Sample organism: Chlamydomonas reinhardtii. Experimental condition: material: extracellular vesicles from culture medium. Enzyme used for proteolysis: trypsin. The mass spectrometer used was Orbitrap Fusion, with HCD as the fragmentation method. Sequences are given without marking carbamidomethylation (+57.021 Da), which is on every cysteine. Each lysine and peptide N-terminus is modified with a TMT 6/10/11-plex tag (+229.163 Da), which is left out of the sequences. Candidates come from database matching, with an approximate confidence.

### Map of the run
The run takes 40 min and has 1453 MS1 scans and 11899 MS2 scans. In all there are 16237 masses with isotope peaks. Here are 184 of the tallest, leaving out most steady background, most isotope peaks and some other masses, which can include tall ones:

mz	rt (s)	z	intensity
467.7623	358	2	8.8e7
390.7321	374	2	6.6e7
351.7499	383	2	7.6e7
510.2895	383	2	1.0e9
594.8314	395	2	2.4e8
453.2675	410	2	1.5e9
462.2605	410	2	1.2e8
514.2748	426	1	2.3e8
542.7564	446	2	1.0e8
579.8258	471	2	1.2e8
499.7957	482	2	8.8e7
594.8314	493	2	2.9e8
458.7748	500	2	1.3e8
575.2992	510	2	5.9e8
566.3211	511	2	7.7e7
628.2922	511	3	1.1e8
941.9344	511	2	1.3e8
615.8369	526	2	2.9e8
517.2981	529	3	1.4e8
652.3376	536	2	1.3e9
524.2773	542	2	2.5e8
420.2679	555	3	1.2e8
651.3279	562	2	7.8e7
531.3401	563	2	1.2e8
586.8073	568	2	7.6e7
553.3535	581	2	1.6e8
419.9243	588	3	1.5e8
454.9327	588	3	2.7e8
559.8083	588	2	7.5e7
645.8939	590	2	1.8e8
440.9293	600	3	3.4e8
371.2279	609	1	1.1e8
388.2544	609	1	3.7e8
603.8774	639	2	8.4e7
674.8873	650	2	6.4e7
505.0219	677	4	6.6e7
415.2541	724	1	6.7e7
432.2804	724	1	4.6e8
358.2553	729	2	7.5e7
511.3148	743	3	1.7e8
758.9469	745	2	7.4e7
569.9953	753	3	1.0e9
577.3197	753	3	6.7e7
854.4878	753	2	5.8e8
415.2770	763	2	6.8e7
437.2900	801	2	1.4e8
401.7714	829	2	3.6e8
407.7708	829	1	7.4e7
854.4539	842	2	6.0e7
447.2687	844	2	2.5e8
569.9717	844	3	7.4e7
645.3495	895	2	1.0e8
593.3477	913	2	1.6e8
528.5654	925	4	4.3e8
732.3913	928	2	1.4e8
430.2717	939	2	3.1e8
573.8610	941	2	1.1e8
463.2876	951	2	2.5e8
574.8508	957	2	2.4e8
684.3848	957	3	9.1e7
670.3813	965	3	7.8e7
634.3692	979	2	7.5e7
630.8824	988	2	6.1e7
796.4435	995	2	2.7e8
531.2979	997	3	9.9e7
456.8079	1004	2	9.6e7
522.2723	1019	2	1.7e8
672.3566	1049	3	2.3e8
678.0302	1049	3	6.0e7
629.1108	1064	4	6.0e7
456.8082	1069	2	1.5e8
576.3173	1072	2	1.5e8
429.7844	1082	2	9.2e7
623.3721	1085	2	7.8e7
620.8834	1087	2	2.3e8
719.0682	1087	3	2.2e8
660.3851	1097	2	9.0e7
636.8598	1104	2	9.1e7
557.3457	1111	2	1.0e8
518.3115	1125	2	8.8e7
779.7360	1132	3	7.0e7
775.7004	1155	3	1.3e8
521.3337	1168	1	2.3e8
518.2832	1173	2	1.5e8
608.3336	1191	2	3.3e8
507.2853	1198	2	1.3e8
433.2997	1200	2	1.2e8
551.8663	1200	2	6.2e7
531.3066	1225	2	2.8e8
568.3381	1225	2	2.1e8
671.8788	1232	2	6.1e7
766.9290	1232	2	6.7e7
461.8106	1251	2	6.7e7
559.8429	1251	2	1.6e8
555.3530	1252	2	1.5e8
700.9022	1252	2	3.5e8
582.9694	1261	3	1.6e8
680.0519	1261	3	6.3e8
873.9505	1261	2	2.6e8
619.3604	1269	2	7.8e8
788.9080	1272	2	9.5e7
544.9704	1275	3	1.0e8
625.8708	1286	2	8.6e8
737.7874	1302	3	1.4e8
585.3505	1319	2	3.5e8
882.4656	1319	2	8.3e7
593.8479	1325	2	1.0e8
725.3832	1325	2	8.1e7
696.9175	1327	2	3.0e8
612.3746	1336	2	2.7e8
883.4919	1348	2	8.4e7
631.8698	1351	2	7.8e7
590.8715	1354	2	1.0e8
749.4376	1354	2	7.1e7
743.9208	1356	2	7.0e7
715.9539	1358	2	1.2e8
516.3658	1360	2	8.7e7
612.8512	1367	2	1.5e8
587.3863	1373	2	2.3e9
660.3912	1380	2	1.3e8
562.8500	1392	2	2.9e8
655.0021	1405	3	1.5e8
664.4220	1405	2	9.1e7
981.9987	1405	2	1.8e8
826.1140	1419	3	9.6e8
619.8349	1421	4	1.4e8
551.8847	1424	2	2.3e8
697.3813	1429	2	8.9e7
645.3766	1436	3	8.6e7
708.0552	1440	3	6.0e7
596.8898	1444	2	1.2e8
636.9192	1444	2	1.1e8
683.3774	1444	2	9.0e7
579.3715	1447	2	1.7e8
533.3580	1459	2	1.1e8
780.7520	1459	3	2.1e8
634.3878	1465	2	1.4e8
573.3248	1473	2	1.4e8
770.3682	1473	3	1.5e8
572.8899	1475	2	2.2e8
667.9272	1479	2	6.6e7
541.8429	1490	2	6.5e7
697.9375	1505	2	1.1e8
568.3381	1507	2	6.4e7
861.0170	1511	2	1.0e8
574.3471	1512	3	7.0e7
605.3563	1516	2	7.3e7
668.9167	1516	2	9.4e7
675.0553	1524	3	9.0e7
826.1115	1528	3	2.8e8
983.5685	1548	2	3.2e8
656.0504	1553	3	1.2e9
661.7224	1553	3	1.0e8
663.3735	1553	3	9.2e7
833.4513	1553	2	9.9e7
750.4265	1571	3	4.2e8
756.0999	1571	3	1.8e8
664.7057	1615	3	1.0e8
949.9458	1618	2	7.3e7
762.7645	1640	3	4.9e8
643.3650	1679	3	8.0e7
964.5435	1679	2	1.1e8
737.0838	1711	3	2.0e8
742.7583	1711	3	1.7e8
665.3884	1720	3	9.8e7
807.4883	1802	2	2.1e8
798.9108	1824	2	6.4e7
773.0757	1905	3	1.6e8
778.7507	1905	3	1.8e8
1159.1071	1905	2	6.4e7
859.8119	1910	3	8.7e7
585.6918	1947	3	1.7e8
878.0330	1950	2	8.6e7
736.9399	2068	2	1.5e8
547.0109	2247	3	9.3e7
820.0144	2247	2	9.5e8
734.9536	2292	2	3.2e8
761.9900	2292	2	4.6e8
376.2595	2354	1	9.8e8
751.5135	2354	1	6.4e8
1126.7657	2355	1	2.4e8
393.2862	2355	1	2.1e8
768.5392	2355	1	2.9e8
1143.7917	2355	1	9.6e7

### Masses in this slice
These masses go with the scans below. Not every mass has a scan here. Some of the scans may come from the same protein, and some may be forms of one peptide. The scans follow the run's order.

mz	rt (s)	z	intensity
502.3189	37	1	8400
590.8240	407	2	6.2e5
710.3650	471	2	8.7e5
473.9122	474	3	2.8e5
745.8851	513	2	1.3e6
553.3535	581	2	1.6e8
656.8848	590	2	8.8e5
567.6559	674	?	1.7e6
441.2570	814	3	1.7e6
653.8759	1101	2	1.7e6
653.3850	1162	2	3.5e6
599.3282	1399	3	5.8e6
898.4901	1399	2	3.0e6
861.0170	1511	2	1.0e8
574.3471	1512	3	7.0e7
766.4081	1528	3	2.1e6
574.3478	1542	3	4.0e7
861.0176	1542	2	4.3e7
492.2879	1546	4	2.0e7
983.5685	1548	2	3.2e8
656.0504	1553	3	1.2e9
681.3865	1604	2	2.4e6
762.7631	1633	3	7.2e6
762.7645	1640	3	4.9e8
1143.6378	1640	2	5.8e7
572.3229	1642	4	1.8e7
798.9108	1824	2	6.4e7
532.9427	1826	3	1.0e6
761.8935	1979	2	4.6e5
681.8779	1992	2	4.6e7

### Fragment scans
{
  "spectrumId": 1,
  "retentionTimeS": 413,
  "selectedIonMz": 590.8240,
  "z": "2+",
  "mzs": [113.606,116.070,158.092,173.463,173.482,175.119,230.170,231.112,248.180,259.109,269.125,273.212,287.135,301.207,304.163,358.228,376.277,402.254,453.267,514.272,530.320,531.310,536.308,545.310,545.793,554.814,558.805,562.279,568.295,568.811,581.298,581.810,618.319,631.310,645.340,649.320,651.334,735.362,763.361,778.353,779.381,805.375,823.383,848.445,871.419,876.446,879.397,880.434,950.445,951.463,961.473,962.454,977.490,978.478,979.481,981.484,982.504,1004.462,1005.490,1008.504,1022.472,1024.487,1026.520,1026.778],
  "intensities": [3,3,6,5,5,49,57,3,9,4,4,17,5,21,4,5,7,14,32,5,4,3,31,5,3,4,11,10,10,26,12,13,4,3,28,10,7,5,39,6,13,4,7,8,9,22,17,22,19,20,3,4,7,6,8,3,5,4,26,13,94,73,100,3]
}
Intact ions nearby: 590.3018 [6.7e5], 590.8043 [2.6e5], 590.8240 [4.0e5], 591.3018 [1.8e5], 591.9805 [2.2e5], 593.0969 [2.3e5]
Peak identities: 230.17: whole tag | 273.21: a1 | 301.21: b1 | 376.28: y1 | 402.25: b2 | 530.32: b4 | 536.31: y2 | 581.81: p-H2O^2 | 645.34: b5 | 651.33: y3 | 779.38: y5 | 805.38: b6 | 880.43: y6
Peptide: ATGADCK (prob. 95%)
Protein: Uncharacterized protein (CHLRE_09g392867v5, A0A2K3DCH9)

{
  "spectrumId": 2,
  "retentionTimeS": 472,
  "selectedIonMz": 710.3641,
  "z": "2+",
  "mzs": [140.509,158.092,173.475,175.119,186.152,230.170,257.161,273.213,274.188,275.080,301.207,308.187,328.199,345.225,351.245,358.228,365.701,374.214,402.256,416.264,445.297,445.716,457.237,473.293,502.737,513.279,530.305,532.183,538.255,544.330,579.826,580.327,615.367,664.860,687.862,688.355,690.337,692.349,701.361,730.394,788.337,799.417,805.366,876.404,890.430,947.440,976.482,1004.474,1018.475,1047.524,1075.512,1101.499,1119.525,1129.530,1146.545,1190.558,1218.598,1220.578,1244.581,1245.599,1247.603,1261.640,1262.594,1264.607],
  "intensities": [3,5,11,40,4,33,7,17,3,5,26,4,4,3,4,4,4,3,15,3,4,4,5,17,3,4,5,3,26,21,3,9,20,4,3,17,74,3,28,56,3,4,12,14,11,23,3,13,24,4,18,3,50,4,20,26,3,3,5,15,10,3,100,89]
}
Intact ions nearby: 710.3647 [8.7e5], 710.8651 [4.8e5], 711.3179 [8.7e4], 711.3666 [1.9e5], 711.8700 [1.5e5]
Peak identities: 158.09: y1-NH3 | 175.12: y1 | 230.17: whole tag | 257.16: y2-NH3 | 273.21: a1 | 274.19: y2 | 275.08: internal-CN | 301.21: b1 | 328.20: y3-NH3 | 345.23: y3 | 402.26: b2 | 416.26: y4 | 445.30: a3 | 473.29: b3 | 513.28: y5-NH3 | 530.31: y5 | 544.33: b4 | 615.37: b5 | 690.34: y6 | 701.36: p-H2O^2 | 730.39: b6 | 788.34: y7-NH3 | 805.37: y7 | 876.40: y8 | 890.43: b7 | 947.44: y9 | 1004.47: b8 | 1018.48: y10 | 1075.51: b9 | 1119.53: y11 | 1146.55: b10
Peptide: ATAAADCNAAVR (prob. 99%)
Protein: Uncharacterized protein (CHLRE_09g392867v5, A0A2K3DCH9)

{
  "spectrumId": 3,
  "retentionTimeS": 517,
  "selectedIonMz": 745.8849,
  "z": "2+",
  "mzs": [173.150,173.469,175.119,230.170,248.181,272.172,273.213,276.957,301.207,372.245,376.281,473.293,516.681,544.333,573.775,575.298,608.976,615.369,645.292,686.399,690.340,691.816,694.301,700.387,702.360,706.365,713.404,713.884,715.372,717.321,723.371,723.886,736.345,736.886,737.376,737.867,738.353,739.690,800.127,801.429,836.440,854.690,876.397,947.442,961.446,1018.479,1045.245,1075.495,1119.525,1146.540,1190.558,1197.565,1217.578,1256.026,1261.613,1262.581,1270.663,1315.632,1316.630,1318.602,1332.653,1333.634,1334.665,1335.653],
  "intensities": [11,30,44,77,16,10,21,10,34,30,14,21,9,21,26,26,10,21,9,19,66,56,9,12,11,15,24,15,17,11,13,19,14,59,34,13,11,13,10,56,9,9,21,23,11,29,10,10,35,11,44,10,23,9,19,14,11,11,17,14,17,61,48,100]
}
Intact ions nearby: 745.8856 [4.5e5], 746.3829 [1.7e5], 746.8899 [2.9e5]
Relative to scan 2, this peptide measures about 71.04 Da heavier. Recurring here: that scan's b1, y1, y6, y8, y9, y10 and y11. Moved by the same mass: scan 2's b2 to 473.29 (b3 here), b3 to 544.33 (b4 here), b4 to 615.37 (b5 here), b5 to 686.40 (b6 here), b6 to 801.43 (b7 here).
Peak identities: 175.12: y1 | 230.17: whole tag | 273.21: a1 | 301.21: b1 | 372.25: b2 | 473.29: b3 | 544.33: b4 | 615.37: b5 | 686.40: b6 | 690.34: y6 | 736.89: p-H2O^2 | 737.38: p-NH3^2 | 801.43: b7 | 876.40: y8 | 947.44: y9 | 961.45: b8 | 1018.48: y10 | 1075.50: b9 | 1119.53: y11 | 1146.54: b10 | 1190.56: y12 | 1217.58: b11 | 1316.63: b12
Peptide: AATAAADCNAAVR (prob. 99%)
Protein: Uncharacterized protein (CHLRE_09g392867v5, A0A2K3DCH9)

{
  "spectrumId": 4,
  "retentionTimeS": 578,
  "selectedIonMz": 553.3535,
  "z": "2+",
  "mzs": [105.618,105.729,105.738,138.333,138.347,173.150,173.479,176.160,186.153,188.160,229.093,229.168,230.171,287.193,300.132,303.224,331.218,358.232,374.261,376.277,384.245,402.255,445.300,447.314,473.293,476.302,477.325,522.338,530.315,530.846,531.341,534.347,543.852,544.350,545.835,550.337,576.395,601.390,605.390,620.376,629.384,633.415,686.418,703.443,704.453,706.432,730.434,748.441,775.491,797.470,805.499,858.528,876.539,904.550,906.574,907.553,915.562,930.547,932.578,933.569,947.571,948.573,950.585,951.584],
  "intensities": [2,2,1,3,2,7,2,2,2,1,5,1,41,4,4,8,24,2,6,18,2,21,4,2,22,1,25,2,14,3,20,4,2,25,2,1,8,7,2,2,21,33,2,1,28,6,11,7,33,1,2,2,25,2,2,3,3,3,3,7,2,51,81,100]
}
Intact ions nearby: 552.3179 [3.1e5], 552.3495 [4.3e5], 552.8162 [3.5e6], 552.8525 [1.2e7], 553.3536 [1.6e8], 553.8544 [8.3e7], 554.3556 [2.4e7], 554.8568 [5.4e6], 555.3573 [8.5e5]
Peak identities: 230.17: whole tag | 303.22: a1 | 331.22: b1 | 374.26: a2 | 376.28: y1 | 384.25: b2-H2O | 402.26: b2 | 445.30: a3 | 473.29: b3 | 477.33: y2 | 530.32: b4 | 544.35: p-H2O^2 | 576.40: y3 | 601.39: a5 | 629.38: b5 | 633.42: y4 | 704.45: y5 | 730.43: b6 | 775.49: y6
Peptide: TAAGVTK (prob. 99%)
Protein: Uncharacterized protein (CHLRE_09g392867v5, A0A2K3DCH9)

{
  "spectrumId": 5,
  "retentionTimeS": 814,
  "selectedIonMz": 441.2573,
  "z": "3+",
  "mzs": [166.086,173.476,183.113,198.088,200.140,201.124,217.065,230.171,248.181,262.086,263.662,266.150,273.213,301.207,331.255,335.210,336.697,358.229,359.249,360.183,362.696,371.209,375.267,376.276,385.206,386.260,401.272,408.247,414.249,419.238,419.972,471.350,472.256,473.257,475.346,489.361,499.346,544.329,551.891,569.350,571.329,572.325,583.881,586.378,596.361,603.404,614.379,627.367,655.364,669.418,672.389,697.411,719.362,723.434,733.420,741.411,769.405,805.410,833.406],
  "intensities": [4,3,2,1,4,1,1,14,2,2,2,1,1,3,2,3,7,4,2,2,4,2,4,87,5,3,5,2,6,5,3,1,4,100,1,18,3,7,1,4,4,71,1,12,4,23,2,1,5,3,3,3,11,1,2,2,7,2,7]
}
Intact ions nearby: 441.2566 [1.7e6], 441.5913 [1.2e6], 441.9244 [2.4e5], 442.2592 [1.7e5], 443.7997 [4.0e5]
Peak identities: 230.17: whole tag | 262.09: internal-M(+15.99)N | 273.21: a1 | 301.21: b1 | 358.23: b2 | 359.25: y1-NH3 | 376.28: y1 | 471.35: y2-H2O | 473.26: b3 | 489.36: y2 | 544.33: a4 | 572.33: b4 | 586.38: y3-NH3 | 603.40: y3 | 655.36: b5-CH4SO | 719.36: b5 | 733.42: y4-NH3 | 769.41: b6-CH4SO | 805.41: a6 | 833.41: b6
Peptide: AGDVM(+15.99)NIK (prob. 99%)
Protein: Uncharacterized protein (CHLRE_09g392867v5, A0A2K3DCH9)

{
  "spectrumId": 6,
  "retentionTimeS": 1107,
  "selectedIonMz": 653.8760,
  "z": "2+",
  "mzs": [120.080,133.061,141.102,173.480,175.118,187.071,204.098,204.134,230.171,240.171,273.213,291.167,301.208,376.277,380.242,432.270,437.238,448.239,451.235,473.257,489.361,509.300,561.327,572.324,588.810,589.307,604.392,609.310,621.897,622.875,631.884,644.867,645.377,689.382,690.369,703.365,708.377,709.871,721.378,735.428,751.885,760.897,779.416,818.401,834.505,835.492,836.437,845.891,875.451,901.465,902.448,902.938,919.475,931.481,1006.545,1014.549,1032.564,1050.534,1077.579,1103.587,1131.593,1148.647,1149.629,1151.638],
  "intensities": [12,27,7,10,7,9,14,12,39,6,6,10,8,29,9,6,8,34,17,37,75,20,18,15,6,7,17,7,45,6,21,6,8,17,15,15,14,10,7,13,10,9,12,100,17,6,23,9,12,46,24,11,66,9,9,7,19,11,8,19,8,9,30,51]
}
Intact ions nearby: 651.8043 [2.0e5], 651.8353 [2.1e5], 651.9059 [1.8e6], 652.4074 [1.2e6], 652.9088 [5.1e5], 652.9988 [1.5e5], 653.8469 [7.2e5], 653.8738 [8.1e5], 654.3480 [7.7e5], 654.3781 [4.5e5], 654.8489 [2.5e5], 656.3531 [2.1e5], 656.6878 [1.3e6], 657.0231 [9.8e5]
Against scan 5, the neutral mass is about 15.01 Da lighter. The peaks in common include scan 5's b1, b3, b4, y1 and y2. Shifted by that mass: scan 5's b6 to 818.40.
Peak identities: 230.17: whole tag | 273.21: a1 | 301.21: b1 | 376.28: y1 | 473.26: b3 | 489.36: y2 | 572.32: b4 | 604.39: y3 | 644.87: p-H2O^2 | 703.37: b5 | 735.43: y4 | 818.40: b6 | 834.51: y5 | 931.48: b7 | 1006.55: y7
Peptide: AGDVMN(+0.98)IK (prob. 99%)
Protein: Uncharacterized protein (CHLRE_09g392867v5, A0A2K3DCH9)

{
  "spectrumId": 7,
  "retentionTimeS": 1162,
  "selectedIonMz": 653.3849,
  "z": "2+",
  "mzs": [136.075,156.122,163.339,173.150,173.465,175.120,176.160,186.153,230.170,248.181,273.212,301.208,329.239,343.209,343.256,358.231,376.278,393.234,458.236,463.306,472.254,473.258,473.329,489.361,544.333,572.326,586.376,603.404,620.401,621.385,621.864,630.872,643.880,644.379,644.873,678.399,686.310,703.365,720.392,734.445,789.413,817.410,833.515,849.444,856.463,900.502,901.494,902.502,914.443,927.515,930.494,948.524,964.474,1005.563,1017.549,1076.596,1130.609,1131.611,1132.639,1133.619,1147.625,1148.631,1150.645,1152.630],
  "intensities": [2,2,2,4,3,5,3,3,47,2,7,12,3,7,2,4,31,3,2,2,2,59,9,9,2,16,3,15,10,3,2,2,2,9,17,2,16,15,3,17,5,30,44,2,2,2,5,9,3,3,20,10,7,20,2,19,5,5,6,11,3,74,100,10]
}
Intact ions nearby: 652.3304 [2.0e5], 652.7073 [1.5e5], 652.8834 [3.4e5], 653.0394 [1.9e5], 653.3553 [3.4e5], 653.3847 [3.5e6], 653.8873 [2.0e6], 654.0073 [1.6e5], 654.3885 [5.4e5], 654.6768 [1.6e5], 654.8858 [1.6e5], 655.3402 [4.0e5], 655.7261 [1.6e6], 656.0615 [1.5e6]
Against scan 6, this peptide measures about 0.98 Da lighter. Recurring here: that scan's b1, b3, b4, b5, y1 and y2. Shifted by that mass: scan 6's b6 to 817.41, b7 to 930.49, y3 to 603.40, y4 to 734.45, y5 to 833.52.
Peak identities: 230.17: whole tag | 273.21: a1 | 301.21: b1 | 358.23: b2 | 376.28: y1 | 473.26: b3 | 489.36: y2 | 544.33: a4 | 572.33: b4 | 586.38: y3-NH3 | 603.40: y3 | 644.38: p-H2O^2 | 644.87: p-NH3^2 | 703.37: b5 | 734.45: y4 | 789.41: a6 | 817.41: b6 | 833.52: y5 | 902.50: a7 | 930.49: b7 | 1005.56: y7
Peptide: AGDVMNIK (prob. 99%)
Protein: Uncharacterized protein (CHLRE_09g392867v5, A0A2K3DCH9)

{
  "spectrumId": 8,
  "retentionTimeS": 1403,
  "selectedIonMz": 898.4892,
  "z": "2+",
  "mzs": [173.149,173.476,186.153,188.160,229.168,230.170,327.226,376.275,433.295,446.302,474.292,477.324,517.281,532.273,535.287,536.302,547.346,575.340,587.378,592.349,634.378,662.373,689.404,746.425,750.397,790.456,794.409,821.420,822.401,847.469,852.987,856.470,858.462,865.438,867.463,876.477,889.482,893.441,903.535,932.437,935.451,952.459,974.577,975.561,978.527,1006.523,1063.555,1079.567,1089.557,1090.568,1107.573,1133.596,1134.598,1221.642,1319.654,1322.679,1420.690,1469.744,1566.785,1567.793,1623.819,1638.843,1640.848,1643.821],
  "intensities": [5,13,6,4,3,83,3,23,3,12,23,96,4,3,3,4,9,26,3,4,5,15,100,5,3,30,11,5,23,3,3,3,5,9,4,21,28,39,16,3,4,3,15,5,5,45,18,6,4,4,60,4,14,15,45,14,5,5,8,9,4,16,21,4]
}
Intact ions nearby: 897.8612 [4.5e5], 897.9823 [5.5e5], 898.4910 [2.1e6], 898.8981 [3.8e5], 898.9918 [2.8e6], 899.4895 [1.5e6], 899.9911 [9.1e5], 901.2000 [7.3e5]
Peak identities: 230.17: whole tag | 327.23: b1 | 376.28: y1 | 446.30: a2 | 474.29: b2 | 477.32: y2 | 547.35: a3 | 575.34: b3 | 592.35: y3 | 634.38: a4 | 662.37: b4 | 689.40: y4 | 790.46: y5 | 794.41: a5 | 822.40: b5 | 889.48: p-H2O^2 | 893.44: b6 | 903.54: y6 | 974.58: y7 | 978.53: a7 | 1006.52: b7 | 1089.56: b8-H2O | 1090.57: b8-H2O 13C | 1107.57: b8 | 1134.60: y8 | 1221.64: y9 | 1319.65: b10 | 1322.68: y10 | 1420.69: b11 | 1469.74: y11
Peptide: PFTSCALTPDTK (prob. 99%)
Protein: Uncharacterized protein (CHLRE_09g392867v5, A0A2K3DCH9)

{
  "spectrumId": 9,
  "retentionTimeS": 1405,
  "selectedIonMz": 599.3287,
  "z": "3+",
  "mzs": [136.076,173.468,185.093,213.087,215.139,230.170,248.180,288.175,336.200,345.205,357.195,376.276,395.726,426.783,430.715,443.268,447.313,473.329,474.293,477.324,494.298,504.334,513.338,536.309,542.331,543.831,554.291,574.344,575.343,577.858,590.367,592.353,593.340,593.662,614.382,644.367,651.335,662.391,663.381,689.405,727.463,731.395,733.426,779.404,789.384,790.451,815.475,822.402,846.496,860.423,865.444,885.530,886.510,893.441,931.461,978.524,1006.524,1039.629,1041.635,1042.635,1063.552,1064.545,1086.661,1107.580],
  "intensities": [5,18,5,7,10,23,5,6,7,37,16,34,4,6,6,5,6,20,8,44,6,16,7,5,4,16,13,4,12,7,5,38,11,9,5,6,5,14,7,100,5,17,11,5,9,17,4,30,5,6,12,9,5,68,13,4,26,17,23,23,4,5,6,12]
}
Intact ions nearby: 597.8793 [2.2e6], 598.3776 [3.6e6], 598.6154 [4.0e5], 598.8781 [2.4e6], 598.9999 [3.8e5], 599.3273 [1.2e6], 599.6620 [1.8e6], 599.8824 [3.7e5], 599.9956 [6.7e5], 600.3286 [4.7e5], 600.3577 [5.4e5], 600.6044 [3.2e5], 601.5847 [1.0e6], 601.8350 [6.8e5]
The same neutral mass as scan 8, at another charge and at about the same time. The peaks in common include that scan's b6, b7, b8, y1, y2, y3, y4 and y5.
Peak identities: 185.09: internal-PD-CO | 213.09: internal-PD | 215.14: internal-LT | 230.17: whole tag | 336.20: y4-H2O^2 | 345.21: y4^2 | 376.28: y1 | 395.73: y5^2 | 443.27: y6-H2O^2 | 474.29: b2 | 477.32: y2 | 574.34: y3-H2O | 575.34: b3 | 592.35: y3 | 644.37: b4-H2O | 689.41: y4 | 790.45: y5 | 822.40: b5 | 865.44: a6 | 885.53: y6-H2O | 886.51: y6-NH3 | 893.44: b6 | 978.52: a7 | 1006.52: b7 | 1107.58: b8
Peptide: PFTSCALTPDTK (prob. 99%)
Protein: Uncharacterized protein (CHLRE_09g392867v5, A0A2K3DCH9)

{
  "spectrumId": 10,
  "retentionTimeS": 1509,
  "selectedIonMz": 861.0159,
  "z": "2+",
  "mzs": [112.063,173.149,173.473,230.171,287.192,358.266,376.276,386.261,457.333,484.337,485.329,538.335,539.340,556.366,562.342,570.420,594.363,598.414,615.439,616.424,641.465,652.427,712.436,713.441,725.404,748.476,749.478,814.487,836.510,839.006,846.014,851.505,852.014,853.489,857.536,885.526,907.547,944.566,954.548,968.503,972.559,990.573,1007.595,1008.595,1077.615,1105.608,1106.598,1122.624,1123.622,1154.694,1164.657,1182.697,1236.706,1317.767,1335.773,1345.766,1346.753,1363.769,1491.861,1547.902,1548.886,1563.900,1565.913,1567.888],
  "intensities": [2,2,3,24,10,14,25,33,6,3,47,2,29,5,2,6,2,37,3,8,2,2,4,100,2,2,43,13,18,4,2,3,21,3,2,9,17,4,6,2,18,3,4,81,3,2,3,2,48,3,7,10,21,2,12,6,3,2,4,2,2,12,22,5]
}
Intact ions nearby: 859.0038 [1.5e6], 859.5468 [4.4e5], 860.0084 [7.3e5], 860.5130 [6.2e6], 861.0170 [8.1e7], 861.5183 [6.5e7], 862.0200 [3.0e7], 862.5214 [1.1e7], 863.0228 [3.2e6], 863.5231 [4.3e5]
Peak identities: 230.17: whole tag | 287.19: b1 | 358.27: a2 | 376.28: y1 | 386.26: b2 | 457.33: a3 | 485.33: b3 | 539.34: y2 | 570.42: a4 | 598.41: b4 | 652.43: y3 | 713.44: b5 | 749.48: y4 | 814.49: b6 | 836.51: y5 | 852.01: p-H2O^2 | 857.54: a7 | 885.53: b7 | 907.55: y6 | 944.57: a8 | 954.55: b8-H2O | 972.56: b8 | 1008.60: y7 | 1105.61: y8-H2O | 1106.60: y8-NH3 | 1123.62: y8 | 1154.69: a10 | 1182.70: b10 | 1236.71: y9 | 1317.77: y10-H2O | 1335.77: y10 | 1345.77: b11
Peptide: GVVLN(+0.98)TASPIYK (prob. 99%)
Protein: Uncharacterized protein (CHLRE_09g392867v5, A0A2K3DCH9)

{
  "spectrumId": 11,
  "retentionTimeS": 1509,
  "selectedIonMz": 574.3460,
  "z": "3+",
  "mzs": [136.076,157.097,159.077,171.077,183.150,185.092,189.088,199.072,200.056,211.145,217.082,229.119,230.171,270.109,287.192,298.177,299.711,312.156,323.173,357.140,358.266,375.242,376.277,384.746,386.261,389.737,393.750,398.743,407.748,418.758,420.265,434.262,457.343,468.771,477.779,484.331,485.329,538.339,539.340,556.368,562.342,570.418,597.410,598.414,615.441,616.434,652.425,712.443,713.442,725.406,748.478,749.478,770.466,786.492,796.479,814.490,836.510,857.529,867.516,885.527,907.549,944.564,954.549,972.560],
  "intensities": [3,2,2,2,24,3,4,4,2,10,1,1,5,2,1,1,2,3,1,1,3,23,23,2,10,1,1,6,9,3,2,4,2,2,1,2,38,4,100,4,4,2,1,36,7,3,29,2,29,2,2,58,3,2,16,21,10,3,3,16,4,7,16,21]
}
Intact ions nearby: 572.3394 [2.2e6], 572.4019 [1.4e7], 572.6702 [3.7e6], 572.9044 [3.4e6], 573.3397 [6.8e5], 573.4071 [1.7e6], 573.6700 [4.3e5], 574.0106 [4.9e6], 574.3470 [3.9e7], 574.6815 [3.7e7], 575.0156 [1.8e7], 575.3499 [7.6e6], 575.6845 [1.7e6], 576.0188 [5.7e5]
The same neutral mass as scan 10, at another charge and at about the same time. Shared peaks include that scan's b7, b8, y1, y2, y3, y4, y5 and y6.
Peak identities: 136.08: Imm-Y | 157.10: internal-SP-CO | 159.08: internal-AS | 183.15: internal-PI-CO | 185.09: internal-SP | 189.09: internal-N(+0.98)T-CO | 199.07: internal-N(+0.98)T-H2O | 211.15: internal-PI | 217.08: internal-N(+0.98)T | 229.12: internal-LN(+0.98) | 230.17: whole tag | 287.19: b1 | 298.18: internal-SPI | 358.27: a2 | 375.24: y4^2 | 376.28: y1 | 386.26: b2 | 418.76: y5^2 | 485.33: b3 | 539.34: y2 | 570.42: a4 | 598.41: b4 | 652.43: y3 | 713.44: b5 | 749.48: y4 | 786.49: a6 | 796.48: b6-H2O | 814.49: b6 | 836.51: y5 | 857.53: a7 | 867.52: b7-H2O | 885.53: b7 | 907.55: y6 | 944.56: a8 | 954.55: b8-H2O | 972.56: b8
Peptide: GVVLN(+0.98)TASPIYK (prob. 99%)
Protein: Uncharacterized protein (CHLRE_09g392867v5, A0A2K3DCH9)

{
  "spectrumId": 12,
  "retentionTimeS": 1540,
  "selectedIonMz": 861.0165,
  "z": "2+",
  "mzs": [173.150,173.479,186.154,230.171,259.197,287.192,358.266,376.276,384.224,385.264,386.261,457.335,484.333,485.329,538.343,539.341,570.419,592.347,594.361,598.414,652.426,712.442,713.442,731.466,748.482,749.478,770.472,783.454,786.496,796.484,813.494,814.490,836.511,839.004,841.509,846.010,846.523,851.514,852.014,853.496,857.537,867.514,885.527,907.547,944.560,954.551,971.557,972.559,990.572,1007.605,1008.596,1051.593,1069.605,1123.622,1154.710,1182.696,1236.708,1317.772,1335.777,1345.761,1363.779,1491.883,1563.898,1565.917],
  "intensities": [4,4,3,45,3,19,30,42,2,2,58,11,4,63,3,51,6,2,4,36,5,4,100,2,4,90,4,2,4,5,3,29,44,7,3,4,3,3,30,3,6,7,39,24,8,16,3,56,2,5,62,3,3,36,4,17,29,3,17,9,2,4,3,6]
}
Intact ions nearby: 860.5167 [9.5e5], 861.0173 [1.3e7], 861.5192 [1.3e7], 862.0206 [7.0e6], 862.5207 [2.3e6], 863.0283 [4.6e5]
The same precursor as scan 10. Recurring here: scan 10's y3, y4, y5, y6, y7, y8, y9 and y10.
Peak identities: 230.17: whole tag | 259.20: a1 | 287.19: b1 | 358.27: a2 | 376.28: y1 | 386.26: b2 | 457.34: a3 | 485.33: b3 | 539.34: y2 | 570.42: a4 | 598.41: b4 | 652.43: y3 | 713.44: b5 | 731.47: y4-H2O | 749.48: y4 | 786.50: a6 | 796.48: b6-H2O | 814.49: b6 | 836.51: y5 | 852.01: p-H2O^2 | 857.54: a7 | 867.51: b7-H2O | 885.53: b7 | 907.55: y6 | 944.56: a8 | 954.55: b8-H2O | 972.56: b8 | 1008.60: y7 | 1051.59: b9-H2O | 1069.61: b9 | 1123.62: y8 | 1182.70: b10 | 1236.71: y9 | 1317.77: y10-H2O | 1335.78: y10 | 1345.76: b11
Peptide: GVVLN(+0.98)TASPIYK (prob. 99%)
Protein: Uncharacterized protein (CHLRE_09g392867v5, A0A2K3DCH9)

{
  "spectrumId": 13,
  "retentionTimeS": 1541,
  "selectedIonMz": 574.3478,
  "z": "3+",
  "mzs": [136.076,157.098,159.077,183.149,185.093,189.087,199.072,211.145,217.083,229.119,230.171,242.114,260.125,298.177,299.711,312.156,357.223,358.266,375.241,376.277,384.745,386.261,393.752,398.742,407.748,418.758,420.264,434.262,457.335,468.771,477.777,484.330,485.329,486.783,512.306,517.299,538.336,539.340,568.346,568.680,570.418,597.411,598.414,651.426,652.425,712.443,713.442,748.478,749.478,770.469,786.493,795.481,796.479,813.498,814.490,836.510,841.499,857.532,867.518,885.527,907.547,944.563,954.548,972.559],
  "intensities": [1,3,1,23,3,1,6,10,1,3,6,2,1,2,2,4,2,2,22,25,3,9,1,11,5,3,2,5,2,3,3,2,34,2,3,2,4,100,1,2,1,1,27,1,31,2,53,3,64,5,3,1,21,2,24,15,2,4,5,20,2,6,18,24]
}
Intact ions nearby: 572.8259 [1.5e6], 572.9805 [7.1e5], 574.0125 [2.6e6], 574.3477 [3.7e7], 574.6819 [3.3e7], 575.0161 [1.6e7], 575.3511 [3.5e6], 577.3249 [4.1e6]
The same neutral mass as scan 12, in a different charge state and at about the same time. Shared peaks include that scan's b7, b8, y1, y2, y3, y4, y5 and y6.
Peak identities: 136.08: Imm-Y | 157.10: internal-SP-CO | 159.08: internal-AS | 183.15: internal-PI-CO | 185.09: internal-SP | 189.09: internal-N(+0.98)T-CO | 199.07: internal-N(+0.98)T-H2O | 211.15: internal-PI | 217.08: internal-N(+0.98)T | 229.12: internal-LN(+0.98) | 230.17: whole tag | 242.11: internal-TAS-H2O | 260.13: internal-TAS | 298.18: internal-SPI | 358.27: a2 | 375.24: y4^2 | 376.28: y1 | 386.26: b2 | 418.76: y5^2 | 457.34: a3 | 485.33: b3 | 539.34: y2 | 568.35: p-H2O^3 | 568.68: p-H2O^3 13C | 570.42: a4 | 598.41: b4 | 652.43: y3 | 713.44: b5 | 749.48: y4 | 786.49: a6 | 796.48: b6-H2O | 814.49: b6 | 836.51: y5 | 857.53: a7 | 867.52: b7-H2O | 885.53: b7 | 907.55: y6 | 944.56: a8 | 954.55: b8-H2O | 972.56: b8
Peptide: GVVLN(+0.98)TASPIYK (prob. 99%)
Protein: Uncharacterized protein (CHLRE_09g392867v5, A0A2K3DCH9)

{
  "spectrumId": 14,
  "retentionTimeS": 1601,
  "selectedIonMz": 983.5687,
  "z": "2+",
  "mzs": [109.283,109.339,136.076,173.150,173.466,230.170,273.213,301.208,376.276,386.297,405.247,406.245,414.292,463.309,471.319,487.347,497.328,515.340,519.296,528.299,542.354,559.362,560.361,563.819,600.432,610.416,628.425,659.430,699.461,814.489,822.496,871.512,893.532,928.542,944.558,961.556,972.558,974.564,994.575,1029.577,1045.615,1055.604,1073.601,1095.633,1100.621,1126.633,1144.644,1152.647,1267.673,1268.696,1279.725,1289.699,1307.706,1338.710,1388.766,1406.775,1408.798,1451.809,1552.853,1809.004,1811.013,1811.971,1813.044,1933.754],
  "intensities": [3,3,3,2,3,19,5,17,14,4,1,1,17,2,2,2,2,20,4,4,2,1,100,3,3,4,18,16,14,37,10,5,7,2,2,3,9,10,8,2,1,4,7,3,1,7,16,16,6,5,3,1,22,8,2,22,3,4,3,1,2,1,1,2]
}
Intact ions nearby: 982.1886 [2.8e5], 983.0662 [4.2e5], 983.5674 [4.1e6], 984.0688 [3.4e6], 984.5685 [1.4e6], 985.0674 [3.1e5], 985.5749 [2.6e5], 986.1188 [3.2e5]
Peak identities: 136.08: Imm-Y | 230.17: whole tag | 273.21: a1 | 301.21: b1 | 376.28: y1 | 386.30: a2 | 414.29: b2 | 463.31: y2 | 487.35: a3 | 497.33: b3-H2O | 515.34: b3 | 542.35: y3-H2O | 560.36: y3 | 600.43: a4 | 610.42: b4-H2O | 628.43: b4 | 659.43: y4 | 699.46: b5 | 814.49: b6 | 822.50: y5 | 871.51: b7 | 893.53: y6 | 944.56: a8 | 972.56: b8 | 974.56: p-H2O^2 | 994.58: y7 | 1045.62: a9 | 1055.60: b9-H2O | 1073.60: b9 | 1095.63: y8 | 1126.63: b10-H2O | 1144.64: b10 | 1152.65: y9 | 1267.67: y10 | 1289.70: b11-H2O | 1307.71: b11 | 1338.71: y11 | 1388.77: b12-H2O | 1406.78: b12 | 1451.81: y12 | 1552.85: y13
Peptide: ALTLADGTTAYVPSK (prob. 99%)
Protein: Uncharacterized protein (CHLRE_09g392867v5, A0A2K3DCH9)

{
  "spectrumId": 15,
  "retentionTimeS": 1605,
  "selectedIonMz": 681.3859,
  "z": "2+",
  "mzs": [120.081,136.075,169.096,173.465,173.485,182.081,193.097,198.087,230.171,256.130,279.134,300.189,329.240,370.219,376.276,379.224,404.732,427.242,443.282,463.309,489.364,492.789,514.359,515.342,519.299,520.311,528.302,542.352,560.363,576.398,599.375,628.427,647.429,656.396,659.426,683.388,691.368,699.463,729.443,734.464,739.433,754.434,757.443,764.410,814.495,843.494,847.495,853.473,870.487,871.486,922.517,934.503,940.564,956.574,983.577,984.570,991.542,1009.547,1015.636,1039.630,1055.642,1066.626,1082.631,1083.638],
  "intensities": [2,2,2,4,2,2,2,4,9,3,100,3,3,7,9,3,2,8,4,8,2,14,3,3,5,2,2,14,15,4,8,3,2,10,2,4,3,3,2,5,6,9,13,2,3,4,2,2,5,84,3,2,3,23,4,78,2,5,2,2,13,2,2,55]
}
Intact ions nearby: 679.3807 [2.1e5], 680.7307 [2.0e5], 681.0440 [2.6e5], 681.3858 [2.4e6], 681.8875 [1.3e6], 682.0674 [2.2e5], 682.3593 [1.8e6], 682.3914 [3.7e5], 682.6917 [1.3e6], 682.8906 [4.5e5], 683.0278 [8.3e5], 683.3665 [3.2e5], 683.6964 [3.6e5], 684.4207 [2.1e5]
Peak identities: 136.08: Imm-Y | 182.08: y1 | 230.17: whole tag | 279.13: y2 | 329.24: b1 | 443.28: b3 | 514.36: a4 | 542.35: b4 | 599.38: b5 | 656.40: b6 | 729.44: a7 | 739.43: b7-H2O | 757.44: b7 | 843.49: a8 | 853.47: b8-H2O | 871.49: b8 | 956.57: a9 | 984.57: b9 | 1055.64: a10 | 1083.64: b10
Peptide: VGGVGGTNLVPY (prob. 99%)
Protein: Uncharacterized protein (CHLRE_09g392867v5, A0A2K3DCH9)

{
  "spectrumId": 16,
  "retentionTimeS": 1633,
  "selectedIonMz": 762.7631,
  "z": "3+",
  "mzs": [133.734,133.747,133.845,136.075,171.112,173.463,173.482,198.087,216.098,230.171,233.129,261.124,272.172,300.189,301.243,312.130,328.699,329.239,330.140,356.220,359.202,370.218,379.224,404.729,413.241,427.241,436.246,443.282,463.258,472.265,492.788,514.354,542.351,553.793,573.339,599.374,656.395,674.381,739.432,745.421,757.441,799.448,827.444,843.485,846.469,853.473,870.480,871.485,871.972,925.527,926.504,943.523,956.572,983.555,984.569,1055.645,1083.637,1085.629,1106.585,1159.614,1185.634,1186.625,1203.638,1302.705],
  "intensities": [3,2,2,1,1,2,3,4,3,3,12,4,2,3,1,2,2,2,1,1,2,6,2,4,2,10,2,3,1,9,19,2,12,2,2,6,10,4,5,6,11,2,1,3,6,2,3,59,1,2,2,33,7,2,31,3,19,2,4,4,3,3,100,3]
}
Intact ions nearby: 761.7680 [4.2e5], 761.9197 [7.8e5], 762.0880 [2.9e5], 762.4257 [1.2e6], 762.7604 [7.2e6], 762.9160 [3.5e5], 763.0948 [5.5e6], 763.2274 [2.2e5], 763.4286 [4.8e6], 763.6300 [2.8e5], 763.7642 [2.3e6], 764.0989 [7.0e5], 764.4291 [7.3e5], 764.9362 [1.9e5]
Compared with scan 15, the neutral mass is about 924.51 Da heavier. Recurring here: scan 15's b3, b4, b5, b6, b7, b8, b9 and b10. Shifted by that mass: scan 15's y1 to 1106.59 (y10 here), y2 to 1203.64 (y11 here).
Peak identities: 136.08: Imm-Y | 198.09: internal-TN-H2O | 216.10: internal-TN | 230.17: whole tag | 233.13: internal-PY-CO | 261.12: internal-PY | 272.17: y2 | 301.24: a1 | 329.24: b1 | 330.14: internal-GGTN | 359.20: y3 | 443.28: b3 | 463.26: y9-H2O^2 | 472.27: y9^2 | 514.35: a4 | 542.35: b4 | 553.79: y10^2 | 573.34: y5 | 599.37: b5 | 656.40: b6 | 674.38: y6 | 739.43: b7-H2O | 745.42: y7 | 757.44: b7 | 843.49: a8 | 846.47: y8 | 853.47: b8-H2O | 871.49: b8 | 926.50: y9-NH3 | 943.52: y9 | 956.57: a9 | 984.57: b9 | 1055.65: a10 | 1083.64: b10 | 1106.59: y10 | 1185.63: y11-H2O | 1203.64: y11 | 1302.71: y12
Peptide: VGGVGGTNLVPYPTATTISPR (prob. 99%)
Protein: Uncharacterized protein (CHLRE_09g392867v5, A0A2K3DCH9)

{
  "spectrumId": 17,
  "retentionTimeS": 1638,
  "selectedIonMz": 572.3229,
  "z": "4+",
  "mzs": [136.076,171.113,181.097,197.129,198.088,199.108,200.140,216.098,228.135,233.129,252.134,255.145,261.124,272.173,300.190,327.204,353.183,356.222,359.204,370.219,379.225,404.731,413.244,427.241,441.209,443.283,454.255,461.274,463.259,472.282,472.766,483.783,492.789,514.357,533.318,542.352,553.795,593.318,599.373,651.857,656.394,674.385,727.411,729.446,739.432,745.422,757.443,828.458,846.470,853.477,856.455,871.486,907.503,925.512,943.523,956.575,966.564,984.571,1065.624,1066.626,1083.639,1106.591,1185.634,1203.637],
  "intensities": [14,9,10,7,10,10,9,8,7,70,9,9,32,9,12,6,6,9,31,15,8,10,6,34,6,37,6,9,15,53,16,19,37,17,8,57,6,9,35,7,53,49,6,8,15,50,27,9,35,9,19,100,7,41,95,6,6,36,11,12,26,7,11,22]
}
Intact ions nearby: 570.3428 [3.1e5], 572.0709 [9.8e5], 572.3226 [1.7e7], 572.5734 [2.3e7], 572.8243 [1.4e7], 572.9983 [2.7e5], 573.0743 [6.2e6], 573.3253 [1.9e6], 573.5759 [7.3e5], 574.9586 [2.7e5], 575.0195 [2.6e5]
Same neutral mass as scan 16, at another charge and at about the same time. Recurring here: that scan's y3, y6, y7, y8, y9, y10, y10^2 and y11.
Peak identities: 136.08: Imm-Y | 171.11: internal-PT-CO | 181.10: internal-PT-H2O | 197.13: internal-VP | 198.09: internal-TN-H2O | 199.11: internal-PT | 216.10: internal-TN | 228.14: y4-NH3^2 | 233.13: internal-PY-CO | 255.15: y2-NH3 | 261.12: internal-PY | 272.17: y2 | 327.20: internal-NLV | 359.20: y3 | 443.28: b3 | 463.26: y9-H2O^2 | 514.36: a4 | 542.35: b4 | 553.80: y10^2 | 593.32: y11-H2O^2 | 599.37: b5 | 651.86: y12^2 | 656.39: b6 | 674.39: y6 | 727.41: y7-H2O | 729.45: a7 | 739.43: b7-H2O | 745.42: y7 | 757.44: b7 | 828.46: y8-H2O | 846.47: y8 | 853.48: b8-H2O | 871.49: b8 | 925.51: y9-H2O | 943.52: y9 | 956.58: a9 | 966.56: b9-H2O | 984.57: b9 | 1065.62: b10-H2O | 1066.63: b10-H2O 13C | 1083.64: b10 | 1106.59: y10 | 1185.63: y11-H2O | 1203.64: y11
Peptide: VGGVGGTNLVPYPTATTISPR (prob. 99%)
Protein: Uncharacterized protein (CHLRE_09g392867v5, A0A2K3DCH9)

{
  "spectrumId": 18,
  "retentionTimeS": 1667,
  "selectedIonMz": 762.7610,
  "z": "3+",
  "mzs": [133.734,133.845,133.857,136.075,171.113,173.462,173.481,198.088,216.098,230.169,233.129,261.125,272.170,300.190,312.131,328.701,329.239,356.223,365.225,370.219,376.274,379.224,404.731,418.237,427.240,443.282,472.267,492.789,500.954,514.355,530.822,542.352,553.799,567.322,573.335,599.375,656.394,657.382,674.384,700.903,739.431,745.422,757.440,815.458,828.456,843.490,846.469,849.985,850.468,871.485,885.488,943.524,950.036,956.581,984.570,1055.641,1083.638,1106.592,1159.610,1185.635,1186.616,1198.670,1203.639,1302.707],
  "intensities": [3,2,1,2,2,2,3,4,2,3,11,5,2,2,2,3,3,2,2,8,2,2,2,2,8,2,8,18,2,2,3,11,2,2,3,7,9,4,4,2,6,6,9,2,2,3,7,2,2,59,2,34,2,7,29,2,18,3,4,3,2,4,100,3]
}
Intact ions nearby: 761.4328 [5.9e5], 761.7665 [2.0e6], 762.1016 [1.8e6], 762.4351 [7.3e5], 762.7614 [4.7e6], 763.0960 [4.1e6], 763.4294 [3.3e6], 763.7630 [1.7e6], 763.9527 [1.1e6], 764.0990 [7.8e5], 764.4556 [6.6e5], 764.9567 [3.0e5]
The same neutral mass as scan 17, in a different charge state and at about the same time. Recurring here: that scan's y2, y6, y7, y8, y9, y10, y10^2 and y11.
Peak identities: 136.08: Imm-Y | 198.09: internal-TN-H2O | 216.10: internal-TN | 230.17: whole tag | 233.13: internal-PY-CO | 261.13: internal-PY | 272.17: y2 | 329.24: b1 | 443.28: b3 | 472.27: y9^2 | 514.36: a4 | 542.35: b4 | 553.80: y10^2 | 573.34: y5 | 599.38: b5 | 656.39: b6 | 674.38: y6 | 739.43: b7-H2O | 745.42: y7 | 757.44: b7 | 828.46: y8-H2O | 843.49: a8 | 846.47: y8 | 871.49: b8 | 943.52: y9 | 956.58: a9 | 984.57: b9 | 1055.64: a10 | 1083.64: b10 | 1106.59: y10 | 1185.64: y11-H2O | 1186.62: y11-NH3 | 1203.64: y11 | 1302.71: y12
Peptide: VGGVGGTNLVPYPTATTISPR (prob. 99%)
Protein: Uncharacterized protein (CHLRE_09g392867v5, A0A2K3DCH9)

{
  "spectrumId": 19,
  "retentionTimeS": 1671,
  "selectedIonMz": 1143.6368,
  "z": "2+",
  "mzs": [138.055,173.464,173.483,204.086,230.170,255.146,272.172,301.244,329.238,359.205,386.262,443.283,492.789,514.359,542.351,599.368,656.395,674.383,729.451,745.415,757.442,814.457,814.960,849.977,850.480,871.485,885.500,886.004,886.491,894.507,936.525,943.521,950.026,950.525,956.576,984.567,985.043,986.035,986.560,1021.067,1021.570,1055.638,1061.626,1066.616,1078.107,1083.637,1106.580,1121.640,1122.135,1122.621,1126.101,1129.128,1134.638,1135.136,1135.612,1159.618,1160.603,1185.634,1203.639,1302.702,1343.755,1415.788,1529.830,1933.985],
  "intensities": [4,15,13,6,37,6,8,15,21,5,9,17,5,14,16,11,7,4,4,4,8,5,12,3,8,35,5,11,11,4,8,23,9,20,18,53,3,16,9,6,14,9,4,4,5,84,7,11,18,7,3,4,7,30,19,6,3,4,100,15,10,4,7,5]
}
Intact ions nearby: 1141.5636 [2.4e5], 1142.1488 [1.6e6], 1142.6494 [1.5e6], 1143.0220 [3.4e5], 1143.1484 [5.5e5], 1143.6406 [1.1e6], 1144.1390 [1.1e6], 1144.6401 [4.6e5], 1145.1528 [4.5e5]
Same neutral mass as scan 18, in a different charge state and at about the same time. Recurring here: scan 18's b10, y2, y6, y7, y9, y10, y11 and y12.
Peak identities: 230.17: whole tag | 255.15: y2-NH3 | 272.17: y2 | 301.24: a1 | 329.24: b1 | 359.21: y3 | 386.26: b2 | 443.28: b3 | 514.36: a4 | 542.35: b4 | 599.37: b5 | 656.40: b6 | 674.38: y6 | 729.45: a7 | 745.42: y7 | 757.44: b7 | 871.49: b8 | 943.52: y9 | 956.58: a9 | 984.57: b9 | 1055.64: a10 | 1066.62: b10-NH3 | 1083.64: b10 | 1106.58: y10 | 1134.64: p-H2O^2 | 1135.14: p-NH3^2 | 1185.63: y11-H2O | 1203.64: y11 | 1302.70: y12 | 1343.76: b12 | 1415.79: y13 | 1529.83: y14
Peptide: VGGVGGTNLVPYPTATTISPR (prob. 99%)
Protein: Uncharacterized protein (CHLRE_09g392867v5, A0A2K3DCH9)

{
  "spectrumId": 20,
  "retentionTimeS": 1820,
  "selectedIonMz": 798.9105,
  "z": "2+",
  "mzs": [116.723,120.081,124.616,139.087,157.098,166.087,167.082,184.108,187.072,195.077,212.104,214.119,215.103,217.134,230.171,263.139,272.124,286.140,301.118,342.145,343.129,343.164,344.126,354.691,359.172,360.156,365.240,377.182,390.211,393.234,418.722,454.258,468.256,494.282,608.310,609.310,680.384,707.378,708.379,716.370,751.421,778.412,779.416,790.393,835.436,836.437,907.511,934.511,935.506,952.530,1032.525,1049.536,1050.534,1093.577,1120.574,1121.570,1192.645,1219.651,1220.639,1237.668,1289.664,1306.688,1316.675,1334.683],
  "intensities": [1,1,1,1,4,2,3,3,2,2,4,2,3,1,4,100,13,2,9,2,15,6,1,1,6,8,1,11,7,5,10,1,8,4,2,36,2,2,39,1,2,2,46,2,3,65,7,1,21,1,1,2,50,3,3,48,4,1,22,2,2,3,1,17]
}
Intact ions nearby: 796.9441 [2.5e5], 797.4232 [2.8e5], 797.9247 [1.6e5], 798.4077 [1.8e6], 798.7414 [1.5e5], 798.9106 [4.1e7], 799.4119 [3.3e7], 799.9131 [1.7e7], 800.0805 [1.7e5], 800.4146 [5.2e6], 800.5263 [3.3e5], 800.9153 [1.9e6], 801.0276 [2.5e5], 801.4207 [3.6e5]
Peak identities: 120.08: Imm-F | 157.10: internal-GV | 166.09: y1 | 184.11: internal-NP-CO | 187.07: internal-DA | 212.10: internal-NP | 214.12: internal-VN | 215.10: internal-DV | 230.17: whole tag | 263.14: y2 | 272.12: internal-GVD | 286.14: internal-DVA | 343.16: internal-DVAG | 359.17: y3-H2O | 360.16: y3-NH3 | 365.24: a1 | 377.18: y3 | 393.23: b1 | 494.28: b2 | 609.31: b3 | 680.38: a4 | 708.38: b4 | 751.42: a5 | 779.42: b5 | 790.39: p-NH3^2 | 836.44: b6 | 907.51: a7 | 935.51: b7 | 1032.53: b8-H2O | 1050.53: b8 | 1093.58: a9 | 1121.57: b9 | 1192.65: a10 | 1220.64: b10 | 1306.69: a11 | 1316.68: b11-H2O | 1334.68: b11
Peptide: YTDVAGVDAVNPF (prob. 99%)
Protein: Uncharacterized protein (CHLRE_09g392867v5, A0A2K3DCH9)

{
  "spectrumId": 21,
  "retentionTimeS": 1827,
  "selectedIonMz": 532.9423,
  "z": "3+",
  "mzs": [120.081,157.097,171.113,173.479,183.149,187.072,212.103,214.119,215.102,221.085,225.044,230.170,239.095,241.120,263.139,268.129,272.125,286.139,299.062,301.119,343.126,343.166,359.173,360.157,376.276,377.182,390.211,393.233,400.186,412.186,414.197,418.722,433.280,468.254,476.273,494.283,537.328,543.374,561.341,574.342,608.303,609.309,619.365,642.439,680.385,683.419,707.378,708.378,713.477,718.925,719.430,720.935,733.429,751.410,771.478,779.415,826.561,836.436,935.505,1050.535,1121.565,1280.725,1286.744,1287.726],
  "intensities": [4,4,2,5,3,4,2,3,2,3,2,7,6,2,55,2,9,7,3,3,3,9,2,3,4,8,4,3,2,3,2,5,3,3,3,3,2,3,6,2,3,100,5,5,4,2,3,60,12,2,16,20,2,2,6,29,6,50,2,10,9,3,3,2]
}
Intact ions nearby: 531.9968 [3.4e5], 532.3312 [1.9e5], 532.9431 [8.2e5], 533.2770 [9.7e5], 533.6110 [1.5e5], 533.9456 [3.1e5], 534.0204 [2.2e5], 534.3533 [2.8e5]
Same neutral mass as scan 20, in a different charge state and at about the same time. Shared peaks include scan 20's b4, b5, b6, b7, b8, b9, y2 and y3.
Peak identities: 120.08: Imm-F | 157.10: internal-GV | 171.11: internal-VA | 187.07: internal-DA | 212.10: internal-NP | 214.12: internal-VN | 215.10: internal-DV | 230.17: whole tag | 263.14: y2 | 272.13: internal-GVD | 286.14: internal-DVA | 359.17: y3-H2O | 360.16: y3-NH3 | 377.18: y3 | 393.23: b1 | 400.19: internal-DAVN | 476.27: b2-H2O | 494.28: b2 | 609.31: b3 | 680.39: a4 | 708.38: b4 | 779.42: b5 | 836.44: b6 | 935.51: b7 | 1050.54: b8 | 1121.57: b9
Peptide: YTDVAGVDAVNPF (prob. 99%)
Protein: Uncharacterized protein (CHLRE_09g392867v5, A0A2K3DCH9)

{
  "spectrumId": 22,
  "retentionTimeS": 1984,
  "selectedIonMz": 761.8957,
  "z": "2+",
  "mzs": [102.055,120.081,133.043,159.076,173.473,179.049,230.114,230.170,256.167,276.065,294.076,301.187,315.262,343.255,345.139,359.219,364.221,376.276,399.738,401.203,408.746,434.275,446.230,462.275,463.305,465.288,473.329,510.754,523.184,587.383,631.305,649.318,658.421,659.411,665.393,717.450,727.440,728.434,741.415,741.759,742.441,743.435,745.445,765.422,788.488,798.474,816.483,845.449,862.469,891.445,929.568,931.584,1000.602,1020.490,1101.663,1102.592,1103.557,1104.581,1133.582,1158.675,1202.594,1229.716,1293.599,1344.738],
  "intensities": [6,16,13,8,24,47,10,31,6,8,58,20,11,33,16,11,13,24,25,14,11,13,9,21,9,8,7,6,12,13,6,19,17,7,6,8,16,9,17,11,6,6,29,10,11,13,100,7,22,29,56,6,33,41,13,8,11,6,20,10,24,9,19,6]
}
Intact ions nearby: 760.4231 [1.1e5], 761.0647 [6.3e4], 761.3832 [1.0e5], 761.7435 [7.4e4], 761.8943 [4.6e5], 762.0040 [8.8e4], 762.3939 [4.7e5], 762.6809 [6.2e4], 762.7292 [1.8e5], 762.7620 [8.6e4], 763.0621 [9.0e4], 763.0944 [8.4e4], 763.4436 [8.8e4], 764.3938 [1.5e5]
Peak identities: 120.08: Imm-F | 133.04: Imm-C(cam) | 159.08: internal-AS | 179.05: y1 | 230.11: internal-ASA | 230.17: whole tag | 256.17: internal-ALA | 276.07: y2-H2O | 294.08: y2 | 315.26: a1 | 343.26: b1 | 345.14: internal-TGAD | 523.18: y5 | 587.38: b3 | 658.42: b4 | 717.45: a5 | 727.44: b5-H2O | 745.45: b5 | 788.49: a6 | 798.47: b6-H2O | 816.48: b6 | 929.57: b7 | 1000.60: b8 | 1101.66: b9 | 1158.68: b10 | 1229.72: b11 | 1344.74: b12
Peptide: LPFASALATGADC (prob. 99%)
Protein: Uncharacterized protein (CHLRE_09g392867v5, A0A2K3DCH9)

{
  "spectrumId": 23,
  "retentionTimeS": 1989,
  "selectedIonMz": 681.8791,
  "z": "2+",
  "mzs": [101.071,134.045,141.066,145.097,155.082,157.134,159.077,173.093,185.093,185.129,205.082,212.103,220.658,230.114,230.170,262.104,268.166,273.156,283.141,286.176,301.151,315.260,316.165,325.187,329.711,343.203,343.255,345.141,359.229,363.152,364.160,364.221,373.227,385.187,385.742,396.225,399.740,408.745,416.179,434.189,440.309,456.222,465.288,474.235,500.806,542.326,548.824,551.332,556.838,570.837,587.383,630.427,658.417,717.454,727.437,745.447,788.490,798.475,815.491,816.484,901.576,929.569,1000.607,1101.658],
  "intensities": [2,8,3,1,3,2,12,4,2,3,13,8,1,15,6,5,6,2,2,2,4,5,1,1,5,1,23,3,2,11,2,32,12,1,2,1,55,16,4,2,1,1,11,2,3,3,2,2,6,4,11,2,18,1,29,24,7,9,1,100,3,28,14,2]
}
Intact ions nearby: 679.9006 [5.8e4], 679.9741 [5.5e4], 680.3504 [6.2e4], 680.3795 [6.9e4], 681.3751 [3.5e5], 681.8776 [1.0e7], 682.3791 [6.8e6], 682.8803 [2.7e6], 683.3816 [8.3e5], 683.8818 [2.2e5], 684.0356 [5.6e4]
Compared with scan 22, the neutral mass is about 160.03 Da lighter. Shared peaks include that scan's b1, b3, b4, b5, b6, b7, b8 and b9. Moved by the same mass: scan 22's y2 to 134.05 (y1 here), y5 to 363.15 (y4 here).
Peak identities: 134.05: y1 | 141.07: internal-AS-H2O | 145.10: internal-AT-CO | 155.08: internal-AT-H2O | 157.13: internal-AL-CO | 159.08: internal-AS | 173.09: internal-AT | 185.13: internal-AL | 205.08: y2 | 212.10: internal-ASA-H2O | 230.11: internal-ASA | 230.17: whole tag | 262.10: y3 | 268.17: internal-LAT-H2O | 286.18: internal-LAT | 301.15: internal-ATGA | 315.26: a1 | 316.17: internal-PFA | 343.26: b1 | 345.14: y4-H2O | 363.15: y4 | 416.18: y5-H2O | 434.19: y5 | 440.31: b2 | 474.24: internal-PFASA | 587.38: b3 | 658.42: b4 | 717.45: a5 | 727.44: b5-H2O | 745.45: b5 | 788.49: a6 | 798.48: b6-H2O | 816.48: b6 | 901.58: a7 | 929.57: b7 | 1000.61: b8 | 1101.66: b9
Peptide: LPFASALATGAD (prob. 99%)
Protein: Uncharacterized protein (CHLRE_09g392867v5, A0A2K3DCH9)

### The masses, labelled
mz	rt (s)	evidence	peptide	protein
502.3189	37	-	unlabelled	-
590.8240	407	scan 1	ATGADCK	Uncharacterized protein (A0A2K3DCH9)
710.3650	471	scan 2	ATAAADCNAAVR	Uncharacterized protein (A0A2K3DCH9)
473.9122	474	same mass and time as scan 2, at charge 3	ATAAADCNAAVR	Uncharacterized protein (A0A2K3DCH9)
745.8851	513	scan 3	AATAAADCNAAVR	Uncharacterized protein (A0A2K3DCH9)
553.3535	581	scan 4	TAAGVTK	Uncharacterized protein (A0A2K3DCH9)
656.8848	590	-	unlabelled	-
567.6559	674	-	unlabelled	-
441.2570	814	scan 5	AGDVM(+15.99)NIK	Uncharacterized protein (A0A2K3DCH9)
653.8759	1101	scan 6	AGDVMN(+0.98)IK	Uncharacterized protein (A0A2K3DCH9)
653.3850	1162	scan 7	AGDVMNIK	Uncharacterized protein (A0A2K3DCH9)
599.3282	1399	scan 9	PFTSCALTPDTK	Uncharacterized protein (A0A2K3DCH9)
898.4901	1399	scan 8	PFTSCALTPDTK	Uncharacterized protein (A0A2K3DCH9)
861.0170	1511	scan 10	GVVLN(+0.98)TASPIYK	Uncharacterized protein (A0A2K3DCH9)
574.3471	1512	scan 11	GVVLN(+0.98)TASPIYK	Uncharacterized protein (A0A2K3DCH9)
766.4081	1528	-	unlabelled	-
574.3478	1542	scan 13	GVVLN(+0.98)TASPIYK	Uncharacterized protein (A0A2K3DCH9)
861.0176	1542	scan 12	GVVLN(+0.98)TASPIYK	Uncharacterized protein (A0A2K3DCH9)
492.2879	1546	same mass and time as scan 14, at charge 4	ALTLADGTTAYVPSK	Uncharacterized protein (A0A2K3DCH9)
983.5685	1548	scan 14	ALTLADGTTAYVPSK	Uncharacterized protein (A0A2K3DCH9)
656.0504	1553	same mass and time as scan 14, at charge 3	ALTLADGTTAYVPSK	Uncharacterized protein (A0A2K3DCH9)
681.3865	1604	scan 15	VGGVGGTNLVPY	Uncharacterized protein (A0A2K3DCH9)
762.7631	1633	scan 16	VGGVGGTNLVPYPTATTISPR	Uncharacterized protein (A0A2K3DCH9)
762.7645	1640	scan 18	VGGVGGTNLVPYPTATTISPR	Uncharacterized protein (A0A2K3DCH9)
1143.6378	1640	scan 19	VGGVGGTNLVPYPTATTISPR	Uncharacterized protein (A0A2K3DCH9)
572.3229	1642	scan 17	VGGVGGTNLVPYPTATTISPR	Uncharacterized protein (A0A2K3DCH9)
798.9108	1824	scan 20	YTDVAGVDAVNPF	Uncharacterized protein (A0A2K3DCH9)
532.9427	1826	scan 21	YTDVAGVDAVNPF	Uncharacterized protein (A0A2K3DCH9)
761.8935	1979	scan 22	LPFASALATGADC	Uncharacterized protein (A0A2K3DCH9)
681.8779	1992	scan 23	LPFASALATGAD	Uncharacterized protein (A0A2K3DCH9)

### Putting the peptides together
- Scans 1, 2, 3, 4, 5, 6, 7, 8, 9, 10, 11, 12, 13, 14, 15, 16, 17, 18, 19, 20, 21, 22 and 23: 13 peptides of Uncharacterized protein (CHLRE_09g392867v5, A0A2K3DCH9). These scans cover residues 3526-3546, 3572-3627, 3695-3701, 3782-3795 and 3845-3859 of its 4389 residues.